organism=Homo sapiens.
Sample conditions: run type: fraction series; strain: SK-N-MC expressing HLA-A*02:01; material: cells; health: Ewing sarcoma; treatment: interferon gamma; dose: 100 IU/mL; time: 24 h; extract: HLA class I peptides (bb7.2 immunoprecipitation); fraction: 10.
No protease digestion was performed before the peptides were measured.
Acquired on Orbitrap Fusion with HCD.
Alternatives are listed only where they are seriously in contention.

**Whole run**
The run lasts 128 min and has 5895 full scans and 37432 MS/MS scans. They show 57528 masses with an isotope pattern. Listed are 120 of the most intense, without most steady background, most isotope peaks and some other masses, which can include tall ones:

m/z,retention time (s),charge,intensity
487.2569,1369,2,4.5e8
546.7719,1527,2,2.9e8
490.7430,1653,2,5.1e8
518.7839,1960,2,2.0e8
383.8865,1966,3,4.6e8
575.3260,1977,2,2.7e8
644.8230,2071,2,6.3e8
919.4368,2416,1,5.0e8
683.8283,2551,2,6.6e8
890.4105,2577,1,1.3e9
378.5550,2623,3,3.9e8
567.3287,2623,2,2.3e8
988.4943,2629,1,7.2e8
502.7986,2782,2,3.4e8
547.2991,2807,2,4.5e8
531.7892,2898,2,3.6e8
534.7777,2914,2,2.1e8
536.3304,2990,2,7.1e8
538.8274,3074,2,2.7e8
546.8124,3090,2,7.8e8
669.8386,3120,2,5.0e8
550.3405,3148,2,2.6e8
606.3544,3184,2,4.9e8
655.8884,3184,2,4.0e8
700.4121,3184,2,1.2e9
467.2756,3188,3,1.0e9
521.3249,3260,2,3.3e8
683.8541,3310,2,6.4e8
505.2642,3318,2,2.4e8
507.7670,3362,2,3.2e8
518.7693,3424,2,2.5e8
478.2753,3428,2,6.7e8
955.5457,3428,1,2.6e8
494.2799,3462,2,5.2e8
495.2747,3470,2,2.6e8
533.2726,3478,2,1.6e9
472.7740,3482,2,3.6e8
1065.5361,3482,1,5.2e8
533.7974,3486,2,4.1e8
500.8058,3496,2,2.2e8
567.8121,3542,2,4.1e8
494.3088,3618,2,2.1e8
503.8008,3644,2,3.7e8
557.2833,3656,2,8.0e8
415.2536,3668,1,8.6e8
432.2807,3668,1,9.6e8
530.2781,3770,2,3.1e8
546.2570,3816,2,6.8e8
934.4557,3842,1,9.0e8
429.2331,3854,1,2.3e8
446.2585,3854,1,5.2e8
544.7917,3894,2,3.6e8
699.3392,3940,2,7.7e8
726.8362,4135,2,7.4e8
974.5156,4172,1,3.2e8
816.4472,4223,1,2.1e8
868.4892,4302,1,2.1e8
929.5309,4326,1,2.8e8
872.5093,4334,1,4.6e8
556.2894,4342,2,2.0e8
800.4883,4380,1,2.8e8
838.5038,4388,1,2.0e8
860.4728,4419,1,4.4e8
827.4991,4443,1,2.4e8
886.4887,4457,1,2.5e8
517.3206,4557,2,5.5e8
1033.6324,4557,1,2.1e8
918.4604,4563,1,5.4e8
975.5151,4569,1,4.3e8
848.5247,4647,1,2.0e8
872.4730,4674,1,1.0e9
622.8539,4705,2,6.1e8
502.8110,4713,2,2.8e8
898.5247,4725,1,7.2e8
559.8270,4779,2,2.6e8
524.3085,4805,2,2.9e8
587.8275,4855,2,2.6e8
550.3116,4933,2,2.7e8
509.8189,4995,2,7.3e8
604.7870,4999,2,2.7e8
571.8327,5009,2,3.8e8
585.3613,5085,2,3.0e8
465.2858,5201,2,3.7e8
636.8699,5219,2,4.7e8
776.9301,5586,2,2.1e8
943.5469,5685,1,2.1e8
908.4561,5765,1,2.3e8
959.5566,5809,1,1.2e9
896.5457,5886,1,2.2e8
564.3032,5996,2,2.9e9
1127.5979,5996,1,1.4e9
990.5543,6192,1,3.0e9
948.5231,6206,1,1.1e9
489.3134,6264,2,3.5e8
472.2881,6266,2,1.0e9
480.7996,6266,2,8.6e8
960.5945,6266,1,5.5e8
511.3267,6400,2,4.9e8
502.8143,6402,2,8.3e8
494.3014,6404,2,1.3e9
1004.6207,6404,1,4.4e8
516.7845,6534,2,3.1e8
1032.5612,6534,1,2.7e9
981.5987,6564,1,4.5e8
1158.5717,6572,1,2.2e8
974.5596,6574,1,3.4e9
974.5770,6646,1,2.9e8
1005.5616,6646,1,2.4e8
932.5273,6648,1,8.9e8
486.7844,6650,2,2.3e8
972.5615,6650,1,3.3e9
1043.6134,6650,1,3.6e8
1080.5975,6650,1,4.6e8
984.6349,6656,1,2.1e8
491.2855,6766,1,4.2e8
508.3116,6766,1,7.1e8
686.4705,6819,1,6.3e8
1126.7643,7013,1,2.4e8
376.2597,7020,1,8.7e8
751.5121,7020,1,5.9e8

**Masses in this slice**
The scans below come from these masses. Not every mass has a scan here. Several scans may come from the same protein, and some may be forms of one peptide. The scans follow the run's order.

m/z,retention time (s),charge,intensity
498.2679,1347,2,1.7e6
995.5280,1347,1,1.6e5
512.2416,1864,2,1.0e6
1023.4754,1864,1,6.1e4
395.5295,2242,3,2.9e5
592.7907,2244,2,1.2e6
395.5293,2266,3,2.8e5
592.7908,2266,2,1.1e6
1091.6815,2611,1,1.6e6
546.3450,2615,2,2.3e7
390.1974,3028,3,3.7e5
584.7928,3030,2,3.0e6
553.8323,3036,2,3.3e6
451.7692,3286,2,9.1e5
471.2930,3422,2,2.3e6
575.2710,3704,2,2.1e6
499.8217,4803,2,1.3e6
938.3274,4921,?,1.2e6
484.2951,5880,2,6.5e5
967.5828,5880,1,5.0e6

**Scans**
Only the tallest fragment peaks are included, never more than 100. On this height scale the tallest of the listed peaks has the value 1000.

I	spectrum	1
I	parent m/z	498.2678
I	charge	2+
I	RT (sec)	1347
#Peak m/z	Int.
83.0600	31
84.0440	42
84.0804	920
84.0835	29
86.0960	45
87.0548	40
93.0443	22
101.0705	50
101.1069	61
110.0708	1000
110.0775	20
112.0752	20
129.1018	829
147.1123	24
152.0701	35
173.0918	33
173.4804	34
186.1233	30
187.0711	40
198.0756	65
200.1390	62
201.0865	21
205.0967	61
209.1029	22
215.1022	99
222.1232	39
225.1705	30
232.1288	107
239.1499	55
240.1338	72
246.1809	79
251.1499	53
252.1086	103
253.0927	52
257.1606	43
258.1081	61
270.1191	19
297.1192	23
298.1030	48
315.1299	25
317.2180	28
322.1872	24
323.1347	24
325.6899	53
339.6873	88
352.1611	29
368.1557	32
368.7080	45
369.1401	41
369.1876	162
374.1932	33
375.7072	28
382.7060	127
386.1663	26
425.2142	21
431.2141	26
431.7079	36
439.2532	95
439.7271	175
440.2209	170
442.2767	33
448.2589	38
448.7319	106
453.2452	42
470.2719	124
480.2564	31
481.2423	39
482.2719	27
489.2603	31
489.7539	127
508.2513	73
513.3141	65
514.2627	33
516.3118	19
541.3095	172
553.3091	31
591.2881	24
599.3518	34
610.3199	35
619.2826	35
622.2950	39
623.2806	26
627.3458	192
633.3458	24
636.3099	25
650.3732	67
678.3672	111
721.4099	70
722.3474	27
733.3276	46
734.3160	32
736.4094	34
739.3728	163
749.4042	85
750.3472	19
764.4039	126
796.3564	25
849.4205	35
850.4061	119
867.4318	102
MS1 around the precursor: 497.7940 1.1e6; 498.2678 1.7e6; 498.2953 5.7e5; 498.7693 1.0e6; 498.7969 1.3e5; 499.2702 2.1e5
First choice: KQGEALHNV
Reliability: very strong, 99%
From: Anoctamin-8 (ANO8, Q9HCE9)
Fragment assignments:
mz,ion
84.0440,E-H2O immonium
84.0804,K-NH3 immonium
86.0960,L/I immonium
87.0548,N immonium
101.0705,Q immonium
101.1069,a1
110.0708,H immonium
215.1022,y2-NH3
232.1288,y2
239.1499,b2-H2O
240.1338,b2-NH3
257.1606,b2
258.1081,int. GEA
297.1192,int. QGE-H2O
315.1299,int. QGE
322.1872,int. ALH
352.1611,y3-NH3
369.1876,y3
374.1932,b7-NH3(2+)
382.7060,b7(2+)
386.1663,int. QGEA
425.2142,b4-H2O
431.2141,b8-NH3(2+)
439.7271,b8(2+)
482.2719,y4
489.2603,precursor-H2O(2+)
489.7539,precursor-NH3(2+)
514.2627,b5
553.3091,y5
599.3518,a6
610.3199,b6-NH3
627.3458,b6
722.3474,y7-NH3
736.4094,a7
739.3728,y7
764.4039,b7
849.4205,y8-H2O
850.4061,y8-NH3
867.4318,y8
Apparently also in the isolation window: RLAEAHAKV (2+, m/z 497.79): y2 246.1809, y3 317.2180, b4 470.2719, b5 541.3095, b6 678.3672, b7 749.4042

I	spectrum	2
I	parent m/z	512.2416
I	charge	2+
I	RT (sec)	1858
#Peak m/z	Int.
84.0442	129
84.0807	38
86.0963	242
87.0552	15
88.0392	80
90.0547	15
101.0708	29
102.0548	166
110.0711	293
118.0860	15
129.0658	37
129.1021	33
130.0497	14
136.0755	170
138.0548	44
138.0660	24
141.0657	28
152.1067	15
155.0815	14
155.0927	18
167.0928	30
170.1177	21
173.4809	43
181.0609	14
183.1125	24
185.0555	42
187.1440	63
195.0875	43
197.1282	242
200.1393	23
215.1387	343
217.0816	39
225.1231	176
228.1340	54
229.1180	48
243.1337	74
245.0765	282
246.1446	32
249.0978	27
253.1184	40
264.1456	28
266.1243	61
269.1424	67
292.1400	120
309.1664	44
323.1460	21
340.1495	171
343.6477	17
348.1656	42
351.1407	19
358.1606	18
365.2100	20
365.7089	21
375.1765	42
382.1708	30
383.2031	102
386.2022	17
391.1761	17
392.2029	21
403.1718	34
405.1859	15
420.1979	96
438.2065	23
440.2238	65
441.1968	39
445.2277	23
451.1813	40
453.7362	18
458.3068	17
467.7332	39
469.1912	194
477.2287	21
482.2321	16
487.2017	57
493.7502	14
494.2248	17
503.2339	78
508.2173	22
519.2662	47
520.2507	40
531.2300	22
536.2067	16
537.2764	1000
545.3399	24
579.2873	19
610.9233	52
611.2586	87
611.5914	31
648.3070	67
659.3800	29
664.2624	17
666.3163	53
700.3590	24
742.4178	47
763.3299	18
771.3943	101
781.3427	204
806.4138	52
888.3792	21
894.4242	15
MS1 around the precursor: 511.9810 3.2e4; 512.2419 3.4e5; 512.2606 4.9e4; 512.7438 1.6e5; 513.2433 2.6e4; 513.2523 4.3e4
First choice: ELDEPGHQV
Reliability: very strong, 99%
From: Zinc finger and SCAN domain-containing protein 21 (ZSCAN21, Q9Y5A6)
Fragment assignments:
mz,ion
84.0442,E-H2O immonium
86.0963,L/I immonium
88.0392,D immonium
101.0708,Q immonium
102.0548,a1
110.0711,H immonium
118.0860,y1
155.0815,int. PG
167.0928,int. GH-CO
195.0875,int. GH
215.1387,a2
217.0816,int. DE-CO
225.1231,b2-H2O
228.1340,y2-H2O
229.1180,y2-NH3
243.1337,b2
245.0765,int. DE
246.1446,y2
266.1243,int. HQ
269.1424,y5(2+)
292.1400,int. PGH
323.1460,int. GHQ
340.1495,b3-H2O
358.1606,b3
382.1708,y7-H2O(2+)
383.2031,y3
391.1761,y7(2+)
420.1979,int. PGHQ
440.2238,y4
469.1912,b4-H2O
487.2017,b4
503.2339,precursor-H2O(2+)
520.2507,y5-NH3
537.2764,y5
648.3070,y6-H2O
666.3163,y6
763.3299,y7-H2O
781.3427,y7
888.3792,b8-H2O
894.4242,y8

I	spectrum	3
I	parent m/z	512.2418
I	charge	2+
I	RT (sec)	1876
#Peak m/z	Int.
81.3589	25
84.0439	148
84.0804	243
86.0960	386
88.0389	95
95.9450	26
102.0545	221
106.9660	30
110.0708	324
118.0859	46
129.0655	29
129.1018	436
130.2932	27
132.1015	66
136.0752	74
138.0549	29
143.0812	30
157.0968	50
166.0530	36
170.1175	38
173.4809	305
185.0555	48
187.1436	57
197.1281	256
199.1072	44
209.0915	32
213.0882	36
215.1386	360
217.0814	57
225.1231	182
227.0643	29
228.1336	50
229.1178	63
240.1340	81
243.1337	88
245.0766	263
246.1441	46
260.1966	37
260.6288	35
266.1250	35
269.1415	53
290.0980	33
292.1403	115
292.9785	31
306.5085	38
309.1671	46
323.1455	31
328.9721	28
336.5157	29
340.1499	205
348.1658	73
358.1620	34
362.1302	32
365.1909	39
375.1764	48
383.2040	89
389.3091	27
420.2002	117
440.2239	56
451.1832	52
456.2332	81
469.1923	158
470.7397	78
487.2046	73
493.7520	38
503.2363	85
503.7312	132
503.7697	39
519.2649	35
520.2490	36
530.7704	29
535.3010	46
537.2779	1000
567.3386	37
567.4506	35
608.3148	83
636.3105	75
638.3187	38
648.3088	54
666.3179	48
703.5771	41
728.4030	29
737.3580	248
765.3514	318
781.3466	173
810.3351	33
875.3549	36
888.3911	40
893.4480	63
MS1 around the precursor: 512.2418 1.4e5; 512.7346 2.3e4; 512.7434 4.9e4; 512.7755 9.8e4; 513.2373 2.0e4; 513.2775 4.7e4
The same precursor as scan 2 and at about the same time. The peaks in common include scan 2's y1, y2, y3, y4, y5, y5(2+), y6 and y7.
First choice: ELDEPGHQV
Reliability: very strong, 99%
From: Zinc finger and SCAN domain-containing protein 21 (ZSCAN21, Q9Y5A6)
Fragment assignments:
mz,ion
84.0439,E-H2O immonium
86.0960,L/I immonium
88.0389,D immonium
102.0545,a1
110.0708,H immonium
118.0859,y1
215.1386,a2
217.0814,int. DE-CO
225.1231,b2-H2O
227.0643,int. DE-H2O
228.1336,y2-H2O
229.1178,y2-NH3
243.1337,b2
245.0766,int. DE
246.1441,y2
260.6288,y5-NH3(2+)
266.1250,int. HQ
269.1415,y5(2+)
292.1403,int. PGH
323.1455,int. GHQ
340.1499,b3-H2O
358.1620,b3
365.1909,y3-H2O
383.2040,y3
420.2002,int. PGHQ
440.2239,y4
469.1923,b4-H2O
487.2046,b4
503.2363,precursor-H2O(2+)
503.7312,precursor-NH3(2+)
520.2490,y5-NH3
537.2779,y5
648.3088,y6-H2O
666.3179,y6
781.3466,y7
888.3911,b8-H2O

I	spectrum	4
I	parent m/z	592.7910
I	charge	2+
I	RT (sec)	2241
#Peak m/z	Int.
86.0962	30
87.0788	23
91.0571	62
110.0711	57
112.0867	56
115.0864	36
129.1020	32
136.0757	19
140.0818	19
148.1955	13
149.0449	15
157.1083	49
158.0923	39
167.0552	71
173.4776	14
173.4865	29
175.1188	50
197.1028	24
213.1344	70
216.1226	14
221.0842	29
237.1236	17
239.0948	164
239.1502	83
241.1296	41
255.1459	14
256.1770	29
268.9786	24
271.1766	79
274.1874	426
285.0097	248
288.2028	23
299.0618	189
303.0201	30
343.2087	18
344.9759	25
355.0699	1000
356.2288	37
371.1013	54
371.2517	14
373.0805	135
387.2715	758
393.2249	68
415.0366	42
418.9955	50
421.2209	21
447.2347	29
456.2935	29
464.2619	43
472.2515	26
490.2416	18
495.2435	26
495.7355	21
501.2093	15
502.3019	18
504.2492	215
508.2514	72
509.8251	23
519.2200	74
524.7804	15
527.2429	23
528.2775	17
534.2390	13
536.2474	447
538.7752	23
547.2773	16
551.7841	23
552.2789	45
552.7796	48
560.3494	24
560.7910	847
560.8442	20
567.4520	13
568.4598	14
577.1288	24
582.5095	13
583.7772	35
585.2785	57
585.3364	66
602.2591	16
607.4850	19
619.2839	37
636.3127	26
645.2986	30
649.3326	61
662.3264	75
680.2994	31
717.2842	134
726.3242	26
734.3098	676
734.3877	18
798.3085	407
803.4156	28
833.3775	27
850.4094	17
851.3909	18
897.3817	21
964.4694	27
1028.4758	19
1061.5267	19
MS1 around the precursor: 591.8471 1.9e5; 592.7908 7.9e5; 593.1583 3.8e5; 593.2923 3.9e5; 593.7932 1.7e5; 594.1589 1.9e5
First choice: RTYDM[+15.9949]DVRL
Reliability: very strong, 99%
From: Gamma-tubulin complex component 6 (TUBGCP6, Q96RT7)
Fragment assignments:
mz,ion
86.0962,L/I immonium
112.0867,R-NH3 immonium
136.0757,Y immonium
241.1296,b2-NH3
271.1766,y2-NH3
288.2028,y2
387.2715,y3
393.2249,a3
421.2209,b3
502.3019,y4
508.2514,a4
519.2200,b4-NH3
527.2429,b8(2+)
536.2474,b4
560.7910,precursor-CH4SO(2+)
583.7772,precursor-H2O(2+)
585.3364,y5-CH4SO
619.2839,b5-CH4SO
649.3326,y5
734.3098,b6-CH4SO
798.3085,b6
833.3775,b7-CH4SO
897.3817,b7
964.4694,y8-CH4SO
1028.4758,y8

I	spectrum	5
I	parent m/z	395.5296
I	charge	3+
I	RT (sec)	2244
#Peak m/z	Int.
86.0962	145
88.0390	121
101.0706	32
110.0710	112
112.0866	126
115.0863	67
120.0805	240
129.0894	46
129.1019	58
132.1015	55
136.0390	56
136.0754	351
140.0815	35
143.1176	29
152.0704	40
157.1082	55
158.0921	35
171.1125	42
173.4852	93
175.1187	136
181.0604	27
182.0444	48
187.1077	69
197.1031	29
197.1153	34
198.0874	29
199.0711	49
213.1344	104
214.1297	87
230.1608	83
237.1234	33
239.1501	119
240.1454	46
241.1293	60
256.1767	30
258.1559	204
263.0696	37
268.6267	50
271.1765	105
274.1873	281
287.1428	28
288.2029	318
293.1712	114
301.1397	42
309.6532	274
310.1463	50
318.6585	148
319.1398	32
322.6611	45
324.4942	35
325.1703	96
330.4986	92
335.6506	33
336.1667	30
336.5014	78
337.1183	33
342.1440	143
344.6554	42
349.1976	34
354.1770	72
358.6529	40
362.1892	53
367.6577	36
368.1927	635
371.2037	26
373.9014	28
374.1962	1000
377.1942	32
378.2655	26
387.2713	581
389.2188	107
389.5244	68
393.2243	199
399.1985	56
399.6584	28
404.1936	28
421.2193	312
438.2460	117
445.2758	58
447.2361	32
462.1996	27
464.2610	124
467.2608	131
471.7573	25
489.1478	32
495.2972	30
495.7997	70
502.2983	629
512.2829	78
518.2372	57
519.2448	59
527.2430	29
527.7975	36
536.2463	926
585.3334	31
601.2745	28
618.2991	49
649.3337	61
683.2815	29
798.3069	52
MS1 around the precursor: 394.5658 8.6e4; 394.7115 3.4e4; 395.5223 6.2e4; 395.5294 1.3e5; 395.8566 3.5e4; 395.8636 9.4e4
The same neutral mass as scan 4, at another charge and at about the same time. Shared peaks include that scan's b3, b4, b6, b8(2+), y2, y3, y4 and y5.
First choice: RTYDM[+15.9949]DVRL
Reliability: very strong, 99%
From: Gamma-tubulin complex component 6 (TUBGCP6, Q96RT7)
Fragment assignments:
mz,ion
86.0962,L/I immonium
88.0390,D immonium
112.0866,R-NH3 immonium
132.1015,y1
136.0754,Y immonium
230.1608,a2
240.1454,b2-H2O
241.1293,b2-NH3
256.1767,int. VR
258.1559,b2
263.0696,int. DM[+15.9949]
268.6267,b4(2+)
271.1765,y2-NH3
288.2029,y2
293.1712,y5-CH4SO(2+)
325.1703,y5(2+)
342.1440,b5(2+)
371.2037,int. DVR
374.1962,precursor-CH4SO(3+)
387.2713,y3
389.5244,precursor-H2O(3+)
393.2243,a3
399.6584,b6(2+)
404.1936,b3-NH3
421.2193,b3
502.2983,y4
518.2372,b4-H2O
527.2430,b8(2+)
536.2463,b4
585.3334,y5-CH4SO
649.3337,y5
683.2815,b5
798.3069,b6

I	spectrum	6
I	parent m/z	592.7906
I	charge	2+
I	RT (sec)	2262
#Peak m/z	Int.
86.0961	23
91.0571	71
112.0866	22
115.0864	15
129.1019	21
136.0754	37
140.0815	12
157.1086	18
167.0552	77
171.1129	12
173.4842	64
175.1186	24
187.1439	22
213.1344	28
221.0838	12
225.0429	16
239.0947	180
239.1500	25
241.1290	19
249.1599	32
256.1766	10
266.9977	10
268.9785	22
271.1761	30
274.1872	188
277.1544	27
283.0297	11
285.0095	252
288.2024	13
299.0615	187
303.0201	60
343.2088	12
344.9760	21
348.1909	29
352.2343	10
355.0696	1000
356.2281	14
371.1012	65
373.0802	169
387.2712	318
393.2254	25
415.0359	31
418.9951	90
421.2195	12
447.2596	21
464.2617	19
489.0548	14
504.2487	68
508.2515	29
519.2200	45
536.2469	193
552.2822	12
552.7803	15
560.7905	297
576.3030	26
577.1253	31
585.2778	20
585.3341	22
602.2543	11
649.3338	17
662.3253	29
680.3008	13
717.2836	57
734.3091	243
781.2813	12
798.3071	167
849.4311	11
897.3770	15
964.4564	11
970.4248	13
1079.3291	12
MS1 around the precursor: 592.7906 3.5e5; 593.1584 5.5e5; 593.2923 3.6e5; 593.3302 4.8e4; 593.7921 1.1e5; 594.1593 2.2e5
Same neutral mass as scan 5, in a different charge state and at about the same time. The peaks in common include that scan's b3, b4, b6, y2, y3 and y5.
First choice: RTYDM[+15.9949]DVRL
Reliability: very strong, 98%
From: Gamma-tubulin complex component 6 (TUBGCP6, Q96RT7)
Fragment assignments:
mz,ion
86.0961,L/I immonium
112.0866,R-NH3 immonium
136.0754,Y immonium
241.1290,b2-NH3
271.1761,y2-NH3
288.2024,y2
387.2712,y3
393.2254,a3
421.2195,b3
508.2515,a4
519.2200,b4-NH3
536.2469,b4
560.7905,precursor-CH4SO(2+)
585.3341,y5-CH4SO
649.3338,y5
734.3091,b6-CH4SO
781.2813,b6-NH3
798.3071,b6
897.3770,b7

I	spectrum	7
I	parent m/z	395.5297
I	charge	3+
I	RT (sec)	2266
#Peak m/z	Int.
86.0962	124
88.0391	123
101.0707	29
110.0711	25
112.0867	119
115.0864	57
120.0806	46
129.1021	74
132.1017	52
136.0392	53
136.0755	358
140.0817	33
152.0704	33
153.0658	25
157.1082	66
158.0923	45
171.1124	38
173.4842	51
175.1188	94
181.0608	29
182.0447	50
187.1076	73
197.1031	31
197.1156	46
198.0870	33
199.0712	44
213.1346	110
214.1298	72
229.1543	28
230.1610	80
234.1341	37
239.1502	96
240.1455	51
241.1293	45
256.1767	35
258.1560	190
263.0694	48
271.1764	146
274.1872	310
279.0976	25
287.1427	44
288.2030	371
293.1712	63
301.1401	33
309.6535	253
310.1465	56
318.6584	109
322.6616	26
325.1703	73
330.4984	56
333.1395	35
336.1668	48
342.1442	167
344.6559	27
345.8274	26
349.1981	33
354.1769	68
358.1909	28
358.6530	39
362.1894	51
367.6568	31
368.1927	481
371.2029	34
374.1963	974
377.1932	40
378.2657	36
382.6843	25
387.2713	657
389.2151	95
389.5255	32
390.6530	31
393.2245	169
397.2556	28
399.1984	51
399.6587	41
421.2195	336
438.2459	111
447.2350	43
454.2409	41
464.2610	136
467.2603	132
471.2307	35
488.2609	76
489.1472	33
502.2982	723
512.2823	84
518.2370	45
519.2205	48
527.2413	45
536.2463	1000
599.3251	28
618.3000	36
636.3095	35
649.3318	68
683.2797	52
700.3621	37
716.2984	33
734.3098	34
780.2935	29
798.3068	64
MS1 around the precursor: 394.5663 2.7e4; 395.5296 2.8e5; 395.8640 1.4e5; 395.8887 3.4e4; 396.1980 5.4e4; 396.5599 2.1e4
Same neutral mass as scan 4, at another charge and at about the same time. The peaks in common include that scan's b3, b4, b6, b8(2+), y2, y3, y4 and y5.
First choice: RTYDM[+15.9949]DVRL
Reliability: very strong, 99%
From: Gamma-tubulin complex component 6 (TUBGCP6, Q96RT7)
Fragment assignments:
mz,ion
86.0962,L/I immonium
88.0391,D immonium
112.0867,R-NH3 immonium
132.1017,y1
136.0755,Y immonium
230.1610,a2
240.1455,b2-H2O
241.1293,b2-NH3
256.1767,int. VR
258.1560,b2
263.0694,int. DM[+15.9949]
271.1764,y2-NH3
279.0976,int. YD
288.2030,y2
293.1712,y5-CH4SO(2+)
325.1703,y5(2+)
333.1395,b5-H2O(2+)
342.1442,b5(2+)
371.2029,int. DVR
374.1963,precursor-CH4SO(3+)
382.6843,y6(2+)
387.2713,y3
389.5255,precursor-H2O(3+)
390.6530,b6-H2O(2+)
393.2245,a3
399.6587,b6(2+)
421.2195,b3
502.2982,y4
518.2370,b4-H2O
519.2205,b4-NH3
527.2413,b8(2+)
536.2463,b4
649.3318,y5
683.2797,b5
700.3621,y6-CH4SO
734.3098,b6-CH4SO
780.2935,b6-H2O
798.3068,b6

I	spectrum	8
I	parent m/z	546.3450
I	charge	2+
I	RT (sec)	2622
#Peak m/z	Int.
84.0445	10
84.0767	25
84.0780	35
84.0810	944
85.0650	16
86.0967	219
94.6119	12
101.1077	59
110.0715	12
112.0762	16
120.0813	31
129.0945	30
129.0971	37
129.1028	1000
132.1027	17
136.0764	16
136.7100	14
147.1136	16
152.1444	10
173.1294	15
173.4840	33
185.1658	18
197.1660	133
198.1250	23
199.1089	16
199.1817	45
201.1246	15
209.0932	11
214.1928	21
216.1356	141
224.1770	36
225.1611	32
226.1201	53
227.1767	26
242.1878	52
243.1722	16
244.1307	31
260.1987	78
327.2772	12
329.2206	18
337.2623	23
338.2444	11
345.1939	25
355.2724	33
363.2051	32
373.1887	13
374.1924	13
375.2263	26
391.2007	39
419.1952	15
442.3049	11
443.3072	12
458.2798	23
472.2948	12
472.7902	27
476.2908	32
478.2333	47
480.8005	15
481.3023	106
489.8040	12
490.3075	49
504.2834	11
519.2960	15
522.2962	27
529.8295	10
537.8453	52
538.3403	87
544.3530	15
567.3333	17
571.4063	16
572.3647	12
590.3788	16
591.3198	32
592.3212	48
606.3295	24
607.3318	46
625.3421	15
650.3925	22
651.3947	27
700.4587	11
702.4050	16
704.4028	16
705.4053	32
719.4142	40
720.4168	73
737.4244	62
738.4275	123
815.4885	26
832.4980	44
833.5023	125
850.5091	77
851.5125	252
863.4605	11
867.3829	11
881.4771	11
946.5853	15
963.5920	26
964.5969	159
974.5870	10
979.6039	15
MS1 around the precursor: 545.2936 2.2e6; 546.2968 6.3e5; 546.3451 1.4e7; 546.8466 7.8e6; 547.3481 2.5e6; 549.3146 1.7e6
First choice: KLISKFDKL
Reliability: very strong, 99%
From: AT-rich interactive domain-containing protein 1A (ARID1A, O14497)
Fragment assignments:
mz,ion
84.0810,K-NH3 immonium
86.0967,L/I immonium
101.1077,a1
120.0813,F immonium
132.1027,y1
214.1928,a2
224.1770,b2-H2O
225.1611,b2-NH3
242.1878,b2
243.1722,y2-NH3
260.1987,y2
327.2772,a3
337.2623,b3-H2O
338.2444,b3-NH3
355.2724,b3
375.2263,y3
442.3049,b4
480.8005,b8(2+)
504.2834,y4-H2O
522.2962,y4
650.3925,y5
719.4142,y6-H2O
737.4244,y6
832.4980,b7
850.5091,y7
963.5920,y8

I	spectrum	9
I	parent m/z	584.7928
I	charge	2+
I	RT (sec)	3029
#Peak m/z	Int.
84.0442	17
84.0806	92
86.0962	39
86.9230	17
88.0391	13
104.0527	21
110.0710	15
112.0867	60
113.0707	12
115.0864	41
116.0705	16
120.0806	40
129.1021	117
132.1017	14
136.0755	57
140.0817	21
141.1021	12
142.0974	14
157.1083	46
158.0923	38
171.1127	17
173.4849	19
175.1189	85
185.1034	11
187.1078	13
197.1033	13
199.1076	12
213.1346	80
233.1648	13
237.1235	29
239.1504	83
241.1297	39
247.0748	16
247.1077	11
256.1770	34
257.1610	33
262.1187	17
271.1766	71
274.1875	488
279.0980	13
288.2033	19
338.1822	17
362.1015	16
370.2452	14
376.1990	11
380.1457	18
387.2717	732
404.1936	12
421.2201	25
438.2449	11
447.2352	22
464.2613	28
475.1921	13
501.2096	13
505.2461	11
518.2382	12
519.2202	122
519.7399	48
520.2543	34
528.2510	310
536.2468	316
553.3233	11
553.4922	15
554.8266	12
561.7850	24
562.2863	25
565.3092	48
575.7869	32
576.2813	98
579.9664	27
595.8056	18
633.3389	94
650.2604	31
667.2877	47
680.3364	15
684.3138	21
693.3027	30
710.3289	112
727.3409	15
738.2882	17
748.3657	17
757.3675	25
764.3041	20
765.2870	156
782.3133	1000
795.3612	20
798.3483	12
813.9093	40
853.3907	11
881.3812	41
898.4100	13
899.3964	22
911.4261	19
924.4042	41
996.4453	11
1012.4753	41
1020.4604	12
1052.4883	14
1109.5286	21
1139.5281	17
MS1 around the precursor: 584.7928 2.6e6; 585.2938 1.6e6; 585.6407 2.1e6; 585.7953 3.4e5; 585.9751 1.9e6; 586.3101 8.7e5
Relative to scan 6, this peptide measures about 16.00 Da lighter. Recurring here: that scan's b3, b4, y2 and y3. Moved by the same mass: that scan's b6 to 782.3133, b7 to 881.3812, y5 to 633.3389.
First choice: RTYDMDVRL
Reliability: very strong, 99%
From: Gamma-tubulin complex component 6 (TUBGCP6, Q96RT7)
Fragment assignments:
mz,ion
86.0962,L/I immonium
88.0391,D immonium
104.0527,M immonium
112.0867,R-NH3 immonium
132.1017,y1
136.0755,Y immonium
241.1297,b2-NH3
247.0748,int. DM
256.1770,int. VR
271.1766,y2-NH3
279.0980,int. YD
288.2033,y2
362.1015,int. DMD
370.2452,y3-NH3
380.1457,int. TYD
387.2717,y3
404.1936,b3-NH3
421.2201,b3
518.2382,b4-H2O
519.2202,b4-NH3
536.2468,b4
575.7869,precursor-H2O(2+)
576.2813,precursor-NH3(2+)
633.3389,y5
650.2604,b5-NH3
667.2877,b5
748.3657,y6
764.3041,b6-H2O
765.2870,b6-NH3
782.3133,b6
853.3907,a7
881.3812,b7
911.4261,y7
1012.4753,y8
1020.4604,b8-NH3

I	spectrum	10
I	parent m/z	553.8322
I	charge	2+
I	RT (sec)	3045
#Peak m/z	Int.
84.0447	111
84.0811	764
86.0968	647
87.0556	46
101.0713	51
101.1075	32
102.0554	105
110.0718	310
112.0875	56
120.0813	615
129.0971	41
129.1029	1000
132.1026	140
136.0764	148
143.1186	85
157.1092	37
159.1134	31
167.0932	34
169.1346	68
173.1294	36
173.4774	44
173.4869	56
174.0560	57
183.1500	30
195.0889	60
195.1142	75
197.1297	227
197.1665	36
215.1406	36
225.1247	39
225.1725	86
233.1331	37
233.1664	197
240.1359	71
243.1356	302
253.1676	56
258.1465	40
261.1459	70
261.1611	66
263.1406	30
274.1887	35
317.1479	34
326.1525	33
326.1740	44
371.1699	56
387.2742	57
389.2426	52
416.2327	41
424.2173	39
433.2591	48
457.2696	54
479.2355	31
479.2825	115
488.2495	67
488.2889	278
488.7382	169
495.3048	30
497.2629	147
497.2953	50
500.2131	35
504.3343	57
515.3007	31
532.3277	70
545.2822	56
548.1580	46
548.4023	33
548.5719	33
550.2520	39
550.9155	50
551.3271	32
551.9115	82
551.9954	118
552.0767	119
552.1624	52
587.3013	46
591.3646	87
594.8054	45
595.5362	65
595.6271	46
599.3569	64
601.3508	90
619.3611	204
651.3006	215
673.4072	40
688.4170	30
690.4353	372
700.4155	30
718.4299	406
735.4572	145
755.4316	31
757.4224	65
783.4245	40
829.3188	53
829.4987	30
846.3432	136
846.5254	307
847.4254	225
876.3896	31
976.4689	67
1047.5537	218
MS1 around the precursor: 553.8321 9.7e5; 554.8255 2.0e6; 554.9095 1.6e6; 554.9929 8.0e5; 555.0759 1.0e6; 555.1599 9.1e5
First choice: RLYVSVKEI
Reliability: very strong, 99%
From: AT-rich interactive domain-containing protein 1A (ARID1A, O14497)
Fragment assignments:
mz,ion
84.0447,E-H2O immonium
84.0811,K-NH3 immonium
86.0968,L/I immonium
101.1075,K immonium
102.0554,E immonium
112.0875,R-NH3 immonium
132.1026,y1
136.0764,Y immonium
243.1356,y2-H2O
253.1676,b2-NH3
261.1459,y2
389.2426,y3
416.2327,b3-NH3
433.2591,b3
479.2825,b8-H2O(2+)
488.2889,b8(2+)
504.3343,a4
515.3007,b4-NH3
532.3277,b4
591.3646,a5
601.3508,b5-H2O
619.3611,b5
690.4353,a6
700.4155,b6-H2O
718.4299,b6
829.4987,b7-NH3
846.5254,b7

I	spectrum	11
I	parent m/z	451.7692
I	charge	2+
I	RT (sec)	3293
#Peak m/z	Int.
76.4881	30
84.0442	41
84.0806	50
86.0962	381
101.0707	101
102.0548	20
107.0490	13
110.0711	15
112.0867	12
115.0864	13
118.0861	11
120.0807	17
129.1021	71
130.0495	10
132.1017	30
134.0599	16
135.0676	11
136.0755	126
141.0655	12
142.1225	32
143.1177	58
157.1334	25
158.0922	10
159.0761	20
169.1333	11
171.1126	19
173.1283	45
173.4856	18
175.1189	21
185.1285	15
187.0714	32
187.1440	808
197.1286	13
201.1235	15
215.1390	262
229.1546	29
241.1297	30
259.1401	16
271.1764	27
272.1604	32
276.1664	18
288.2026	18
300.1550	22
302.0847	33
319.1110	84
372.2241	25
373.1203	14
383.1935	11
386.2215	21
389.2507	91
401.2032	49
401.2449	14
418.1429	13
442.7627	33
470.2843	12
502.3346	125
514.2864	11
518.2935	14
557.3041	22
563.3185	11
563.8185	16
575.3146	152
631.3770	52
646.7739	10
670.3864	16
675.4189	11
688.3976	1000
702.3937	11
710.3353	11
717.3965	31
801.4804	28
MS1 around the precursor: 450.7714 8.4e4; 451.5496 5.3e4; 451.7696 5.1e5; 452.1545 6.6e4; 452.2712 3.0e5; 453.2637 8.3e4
First choice: TLGEITRI
Reliability: very strong, 99%
From: S phase cyclin A-associated protein in the endoplasmic reticulum (SCAPER, Q9BY12)
Fragment assignments:
mz,ion
84.0442,E-H2O immonium
86.0962,L/I immonium
102.0548,E immonium
112.0867,R-NH3 immonium
132.1017,y1
143.1177,int. LG-CO
159.0761,int. GE-CO
171.1126,int. LG
187.0714,int. GE
187.1440,a2
197.1286,b2-H2O
215.1390,b2
271.1764,y2-NH3
272.1604,b3
288.2026,y2
300.1550,int. LGE
372.2241,y3-NH3
383.1935,b4-H2O
386.2215,b7(2+)
389.2507,y3
401.2032,b4
401.2449,y7(2+)
442.7627,precursor-H2O(2+)
502.3346,y4
514.2864,b5
631.3770,y5
670.3864,y6-H2O
688.3976,y6
801.4804,y7

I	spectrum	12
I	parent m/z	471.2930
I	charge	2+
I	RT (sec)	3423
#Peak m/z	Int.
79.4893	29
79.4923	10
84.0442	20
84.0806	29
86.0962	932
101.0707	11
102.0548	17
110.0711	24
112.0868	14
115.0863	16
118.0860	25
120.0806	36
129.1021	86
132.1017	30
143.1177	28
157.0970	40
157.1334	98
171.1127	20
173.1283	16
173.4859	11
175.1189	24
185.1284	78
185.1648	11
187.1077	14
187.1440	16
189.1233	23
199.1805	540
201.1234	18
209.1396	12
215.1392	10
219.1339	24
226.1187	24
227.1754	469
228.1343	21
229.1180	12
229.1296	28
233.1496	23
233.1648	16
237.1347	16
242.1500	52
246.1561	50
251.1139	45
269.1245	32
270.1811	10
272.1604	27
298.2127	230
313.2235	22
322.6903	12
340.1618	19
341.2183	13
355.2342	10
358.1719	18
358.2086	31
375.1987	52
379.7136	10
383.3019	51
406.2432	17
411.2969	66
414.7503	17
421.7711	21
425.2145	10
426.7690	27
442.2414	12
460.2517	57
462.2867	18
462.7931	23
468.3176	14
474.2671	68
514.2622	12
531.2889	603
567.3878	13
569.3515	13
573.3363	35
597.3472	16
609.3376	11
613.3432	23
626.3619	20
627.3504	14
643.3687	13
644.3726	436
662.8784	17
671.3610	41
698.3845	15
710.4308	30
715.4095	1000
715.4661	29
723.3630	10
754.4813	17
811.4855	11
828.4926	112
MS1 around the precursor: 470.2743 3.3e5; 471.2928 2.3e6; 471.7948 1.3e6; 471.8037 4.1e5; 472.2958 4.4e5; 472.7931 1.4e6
First choice: LLALGVERA
Reliability: very strong, 99%
From: All-trans retinoic acid-induced differentiation factor (ATRAID, Q6UW56)
Fragment assignments:
mz,ion
84.0442,E-H2O immonium
86.0962,L/I immonium
102.0548,E immonium
112.0868,R-NH3 immonium
129.1021,int. GV-CO
143.1177,int. LG-CO
157.0970,int. GV
157.1334,int. LA-CO
171.1127,int. LG
185.1284,int. LA
199.1805,a2
201.1234,int. VE-CO
227.1754,b2
229.1180,int. VE
229.1296,y2-NH3
242.1500,int. ALG
246.1561,y2
270.1811,int. LGV
298.2127,b3
322.6903,y6(2+)
341.2183,int. ALGV
355.2342,int. LALG
358.1719,y3-NH3
358.2086,y7(2+)
375.1987,y3
383.3019,a4
411.2969,b4
414.7503,y8(2+)
426.7690,b8(2+)
442.2414,int. GVER
462.2867,precursor-H2O(2+)
468.3176,b5
474.2671,y4
514.2622,y5-NH3
531.2889,y5
567.3878,b6
626.3619,y6-H2O
627.3504,y6-NH3
644.3726,y6
698.3845,y7-NH3
715.4095,y7
828.4926,y8

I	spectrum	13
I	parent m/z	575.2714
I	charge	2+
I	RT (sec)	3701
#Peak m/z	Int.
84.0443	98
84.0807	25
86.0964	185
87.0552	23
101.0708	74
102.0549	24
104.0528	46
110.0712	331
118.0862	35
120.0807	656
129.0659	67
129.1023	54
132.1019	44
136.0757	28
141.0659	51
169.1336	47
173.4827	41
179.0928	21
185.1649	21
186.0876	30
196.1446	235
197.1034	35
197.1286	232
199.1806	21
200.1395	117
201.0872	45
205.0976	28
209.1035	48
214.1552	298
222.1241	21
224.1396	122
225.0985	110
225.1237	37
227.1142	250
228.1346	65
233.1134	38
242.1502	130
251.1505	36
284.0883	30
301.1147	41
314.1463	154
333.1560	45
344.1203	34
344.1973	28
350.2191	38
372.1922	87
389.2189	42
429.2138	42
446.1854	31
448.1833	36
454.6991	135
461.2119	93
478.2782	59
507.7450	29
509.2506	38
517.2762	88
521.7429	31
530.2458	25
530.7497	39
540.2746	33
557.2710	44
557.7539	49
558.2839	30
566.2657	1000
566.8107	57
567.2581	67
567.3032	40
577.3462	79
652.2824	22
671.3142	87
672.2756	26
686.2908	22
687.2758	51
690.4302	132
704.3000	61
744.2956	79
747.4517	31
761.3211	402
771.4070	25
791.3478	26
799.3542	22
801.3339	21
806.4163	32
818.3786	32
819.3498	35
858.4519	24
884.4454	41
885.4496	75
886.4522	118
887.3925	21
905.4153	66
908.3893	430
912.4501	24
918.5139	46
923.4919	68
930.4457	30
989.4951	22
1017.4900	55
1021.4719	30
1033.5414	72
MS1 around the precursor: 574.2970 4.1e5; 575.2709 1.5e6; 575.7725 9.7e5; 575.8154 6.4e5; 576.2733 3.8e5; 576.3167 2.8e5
First choice: QLFGQDFSHA
Reliability: very strong, 99%
From: Rho GTPase-activating protein 45 (ARHGAP45, Q92619)
Fragment assignments:
mz,ion
84.0443,Q-NH3 immonium
86.0964,L/I immonium
101.0708,a1
110.0712,H immonium
120.0807,F immonium
186.0876,int. GQ
197.1034,int. SH-CO
205.0976,int. FG
209.1035,y2-H2O
214.1552,a2
224.1396,b2-H2O
225.0985,int. SH
225.1237,b2-NH3
227.1142,y2
242.1502,b2
301.1147,int. GQD
314.1463,y3
333.1560,int. FGQ
372.1922,b3-NH3
389.2189,b3
429.2138,b4-NH3
446.1854,y8-NH3(2+)
448.1833,int. FGQD
454.6991,y8(2+)
461.2119,y4
521.7429,b9-H2O(2+)
530.7497,b9(2+)
557.2710,b5-NH3
566.2657,precursor-H2O(2+)
671.3142,b6-H2O
686.2908,y6-H2O
687.2758,y6-NH3
704.3000,y6
744.2956,y7-NH3
761.3211,y7
818.3786,b7-H2O
905.4153,b8-H2O
908.3893,y8
1021.4719,y9
Apparently also in the isolation window: NIIHVIGGNDV (2+, m/z 575.82): y1 118.0862, b2 228.1346, y2 233.1134, b4 478.2782, b5 577.3462, b6 690.4302, b7 747.4517, b9 918.5139, y9 923.4919, b10 1033.5414

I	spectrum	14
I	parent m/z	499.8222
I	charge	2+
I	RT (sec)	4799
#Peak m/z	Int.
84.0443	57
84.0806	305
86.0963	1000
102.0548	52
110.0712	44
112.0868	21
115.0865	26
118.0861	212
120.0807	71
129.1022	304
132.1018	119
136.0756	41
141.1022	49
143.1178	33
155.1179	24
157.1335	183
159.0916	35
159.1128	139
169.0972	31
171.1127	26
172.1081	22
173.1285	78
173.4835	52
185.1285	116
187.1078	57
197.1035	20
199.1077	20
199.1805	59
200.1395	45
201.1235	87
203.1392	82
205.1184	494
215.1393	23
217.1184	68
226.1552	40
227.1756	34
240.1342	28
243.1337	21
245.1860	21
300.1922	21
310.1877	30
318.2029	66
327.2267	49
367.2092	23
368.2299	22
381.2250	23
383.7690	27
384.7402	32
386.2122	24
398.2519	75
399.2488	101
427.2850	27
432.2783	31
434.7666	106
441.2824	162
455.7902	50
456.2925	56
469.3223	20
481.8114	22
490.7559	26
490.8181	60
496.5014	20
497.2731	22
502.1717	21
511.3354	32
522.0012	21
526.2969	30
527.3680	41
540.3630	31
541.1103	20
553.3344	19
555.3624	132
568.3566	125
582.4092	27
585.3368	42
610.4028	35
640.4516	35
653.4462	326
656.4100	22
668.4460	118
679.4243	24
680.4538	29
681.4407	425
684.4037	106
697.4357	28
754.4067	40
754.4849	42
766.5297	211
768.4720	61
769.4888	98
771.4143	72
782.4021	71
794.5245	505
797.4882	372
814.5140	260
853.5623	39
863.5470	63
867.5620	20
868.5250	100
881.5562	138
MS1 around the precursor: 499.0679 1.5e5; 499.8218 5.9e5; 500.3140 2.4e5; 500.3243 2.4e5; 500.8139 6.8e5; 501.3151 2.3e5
First choice: ALGRLGILSV
Reliability: very strong, 99%
From: Rho guanine nucleotide exchange factor TIAM2 (TIAM2, Q8IVF5)
Fragment assignments:
mz,ion
86.0963,L/I immonium
112.0868,R-NH3 immonium
118.0861,y1
143.1178,int. LG-CO
157.1335,a2
171.1127,int. LG
173.1285,int. LS-CO
185.1285,b2
187.1078,y2-H2O
199.1805,int. IL-CO
201.1235,int. LS
205.1184,y2
227.1756,int. IL
300.1922,y3-H2O
318.2029,y3
381.2250,b4-NH3
398.2519,b4
399.2488,y8-NH3(2+)
432.2783,b9-H2O(2+)
441.2824,b9(2+)
455.7902,y9-NH3(2+)
456.2925,y9-NH3(2+) isotope
490.8181,precursor-H2O(2+)
511.3354,b5
540.3630,a6
568.3566,b6
653.4462,a7
681.4407,b7
766.5297,a8
794.5245,b8
797.4882,y8-NH3
814.5140,y8
853.5623,a9
863.5470,b9-H2O
881.5562,b9

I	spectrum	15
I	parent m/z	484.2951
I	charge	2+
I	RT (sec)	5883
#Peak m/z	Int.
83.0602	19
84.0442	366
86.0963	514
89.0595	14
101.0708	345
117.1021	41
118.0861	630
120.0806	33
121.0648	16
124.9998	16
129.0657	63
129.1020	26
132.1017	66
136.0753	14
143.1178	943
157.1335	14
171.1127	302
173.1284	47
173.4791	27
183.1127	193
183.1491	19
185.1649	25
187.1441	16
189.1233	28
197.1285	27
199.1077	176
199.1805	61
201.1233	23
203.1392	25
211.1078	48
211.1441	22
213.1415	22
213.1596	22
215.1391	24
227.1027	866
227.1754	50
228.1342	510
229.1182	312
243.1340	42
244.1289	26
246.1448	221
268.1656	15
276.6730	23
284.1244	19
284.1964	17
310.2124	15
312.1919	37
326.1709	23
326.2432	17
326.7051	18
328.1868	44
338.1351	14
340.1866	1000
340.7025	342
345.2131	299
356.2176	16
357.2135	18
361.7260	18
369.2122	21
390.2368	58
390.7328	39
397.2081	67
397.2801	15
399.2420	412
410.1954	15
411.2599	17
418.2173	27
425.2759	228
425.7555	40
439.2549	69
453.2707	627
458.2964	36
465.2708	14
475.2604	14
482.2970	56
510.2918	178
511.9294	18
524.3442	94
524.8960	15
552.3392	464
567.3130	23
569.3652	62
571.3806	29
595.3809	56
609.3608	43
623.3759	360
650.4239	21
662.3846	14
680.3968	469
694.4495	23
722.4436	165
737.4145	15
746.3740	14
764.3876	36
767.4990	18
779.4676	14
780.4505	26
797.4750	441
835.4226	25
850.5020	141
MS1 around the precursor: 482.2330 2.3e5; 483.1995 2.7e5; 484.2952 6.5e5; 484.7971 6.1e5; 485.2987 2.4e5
First choice: GIPELIVQV
Reliability: very strong, 99%
From: Anoctamin-8 (ANO8, Q9HCE9)
Fragment assignments:
mz,ion
84.0442,E-H2O immonium
86.0963,L/I immonium
101.0708,Q immonium
118.0861,y1
143.1178,a2
171.1127,b2
228.1342,y2-H2O
229.1182,y2-NH3
246.1448,y2
268.1656,b3
326.2432,int. LIV
328.1868,y3-NH3
340.1866,int. IPE
345.2131,y3
356.2176,int. ELI
369.2122,a4
397.2081,b4
453.2707,int. IPEL
458.2964,y4
482.2970,a5
510.2918,b5
552.3392,int. PELIV
571.3806,y5
595.3809,a6
623.3759,b6
680.3968,int. PELIVQ
694.4495,a7
722.4436,b7
779.4676,y7-H2O
780.4505,y7-NH3
797.4750,y7
850.5020,b8

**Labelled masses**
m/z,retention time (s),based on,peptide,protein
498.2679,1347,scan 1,KQGEALHNV,ANO8
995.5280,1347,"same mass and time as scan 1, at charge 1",KQGEALHNV,ANO8
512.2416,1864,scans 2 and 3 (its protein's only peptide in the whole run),ELDEPGHQV,ZSCAN21 (rests on one peptide)
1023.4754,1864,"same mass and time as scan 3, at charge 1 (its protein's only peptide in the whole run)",ELDEPGHQV,ZSCAN21 (rests on one peptide)
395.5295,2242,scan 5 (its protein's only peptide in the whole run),RTYDM[+15.9949]DVRL,TUBGCP6 (rests on one peptide)
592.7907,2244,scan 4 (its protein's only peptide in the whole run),RTYDM[+15.9949]DVRL,TUBGCP6 (rests on one peptide)
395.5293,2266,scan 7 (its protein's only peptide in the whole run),RTYDM[+15.9949]DVRL,TUBGCP6 (rests on one peptide)
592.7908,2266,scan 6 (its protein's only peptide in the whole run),RTYDM[+15.9949]DVRL,TUBGCP6 (rests on one peptide)
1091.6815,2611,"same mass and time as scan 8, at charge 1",KLISKFDKL,ARID1A
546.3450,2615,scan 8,KLISKFDKL,ARID1A
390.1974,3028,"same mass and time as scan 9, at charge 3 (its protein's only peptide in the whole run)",RTYDMDVRL,TUBGCP6 (rests on one peptide)
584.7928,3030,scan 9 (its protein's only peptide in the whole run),RTYDMDVRL,TUBGCP6 (rests on one peptide)
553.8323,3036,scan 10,RLYVSVKEI,ARID1A
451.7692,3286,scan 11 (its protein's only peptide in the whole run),TLGEITRI,SCAPER (rests on one peptide)
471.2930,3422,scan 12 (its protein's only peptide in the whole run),LLALGVERA,ATRAID (rests on one peptide)
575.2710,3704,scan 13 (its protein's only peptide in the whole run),QLFGQDFSHA,ARHGAP45 (rests on one peptide)
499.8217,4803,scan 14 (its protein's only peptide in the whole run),ALGRLGILSV,TIAM2 (rests on one peptide)
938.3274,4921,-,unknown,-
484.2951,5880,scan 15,GIPELIVQV,ANO8
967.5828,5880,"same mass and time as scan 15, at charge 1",GIPELIVQV,ANO8

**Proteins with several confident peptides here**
- Scans 1 and 15: 2 peptides of Anoctamin-8 (ANO8, Q9HCE9). These scans cover residues 90-98 and 179-187 of its 1232 residues.
- Scans 8 and 10: 2 peptides of AT-rich interactive domain-containing protein 1A (ARID1A, O14497). These scans cover residues 1053-1061 and 1804-1812 of its 2285 residues.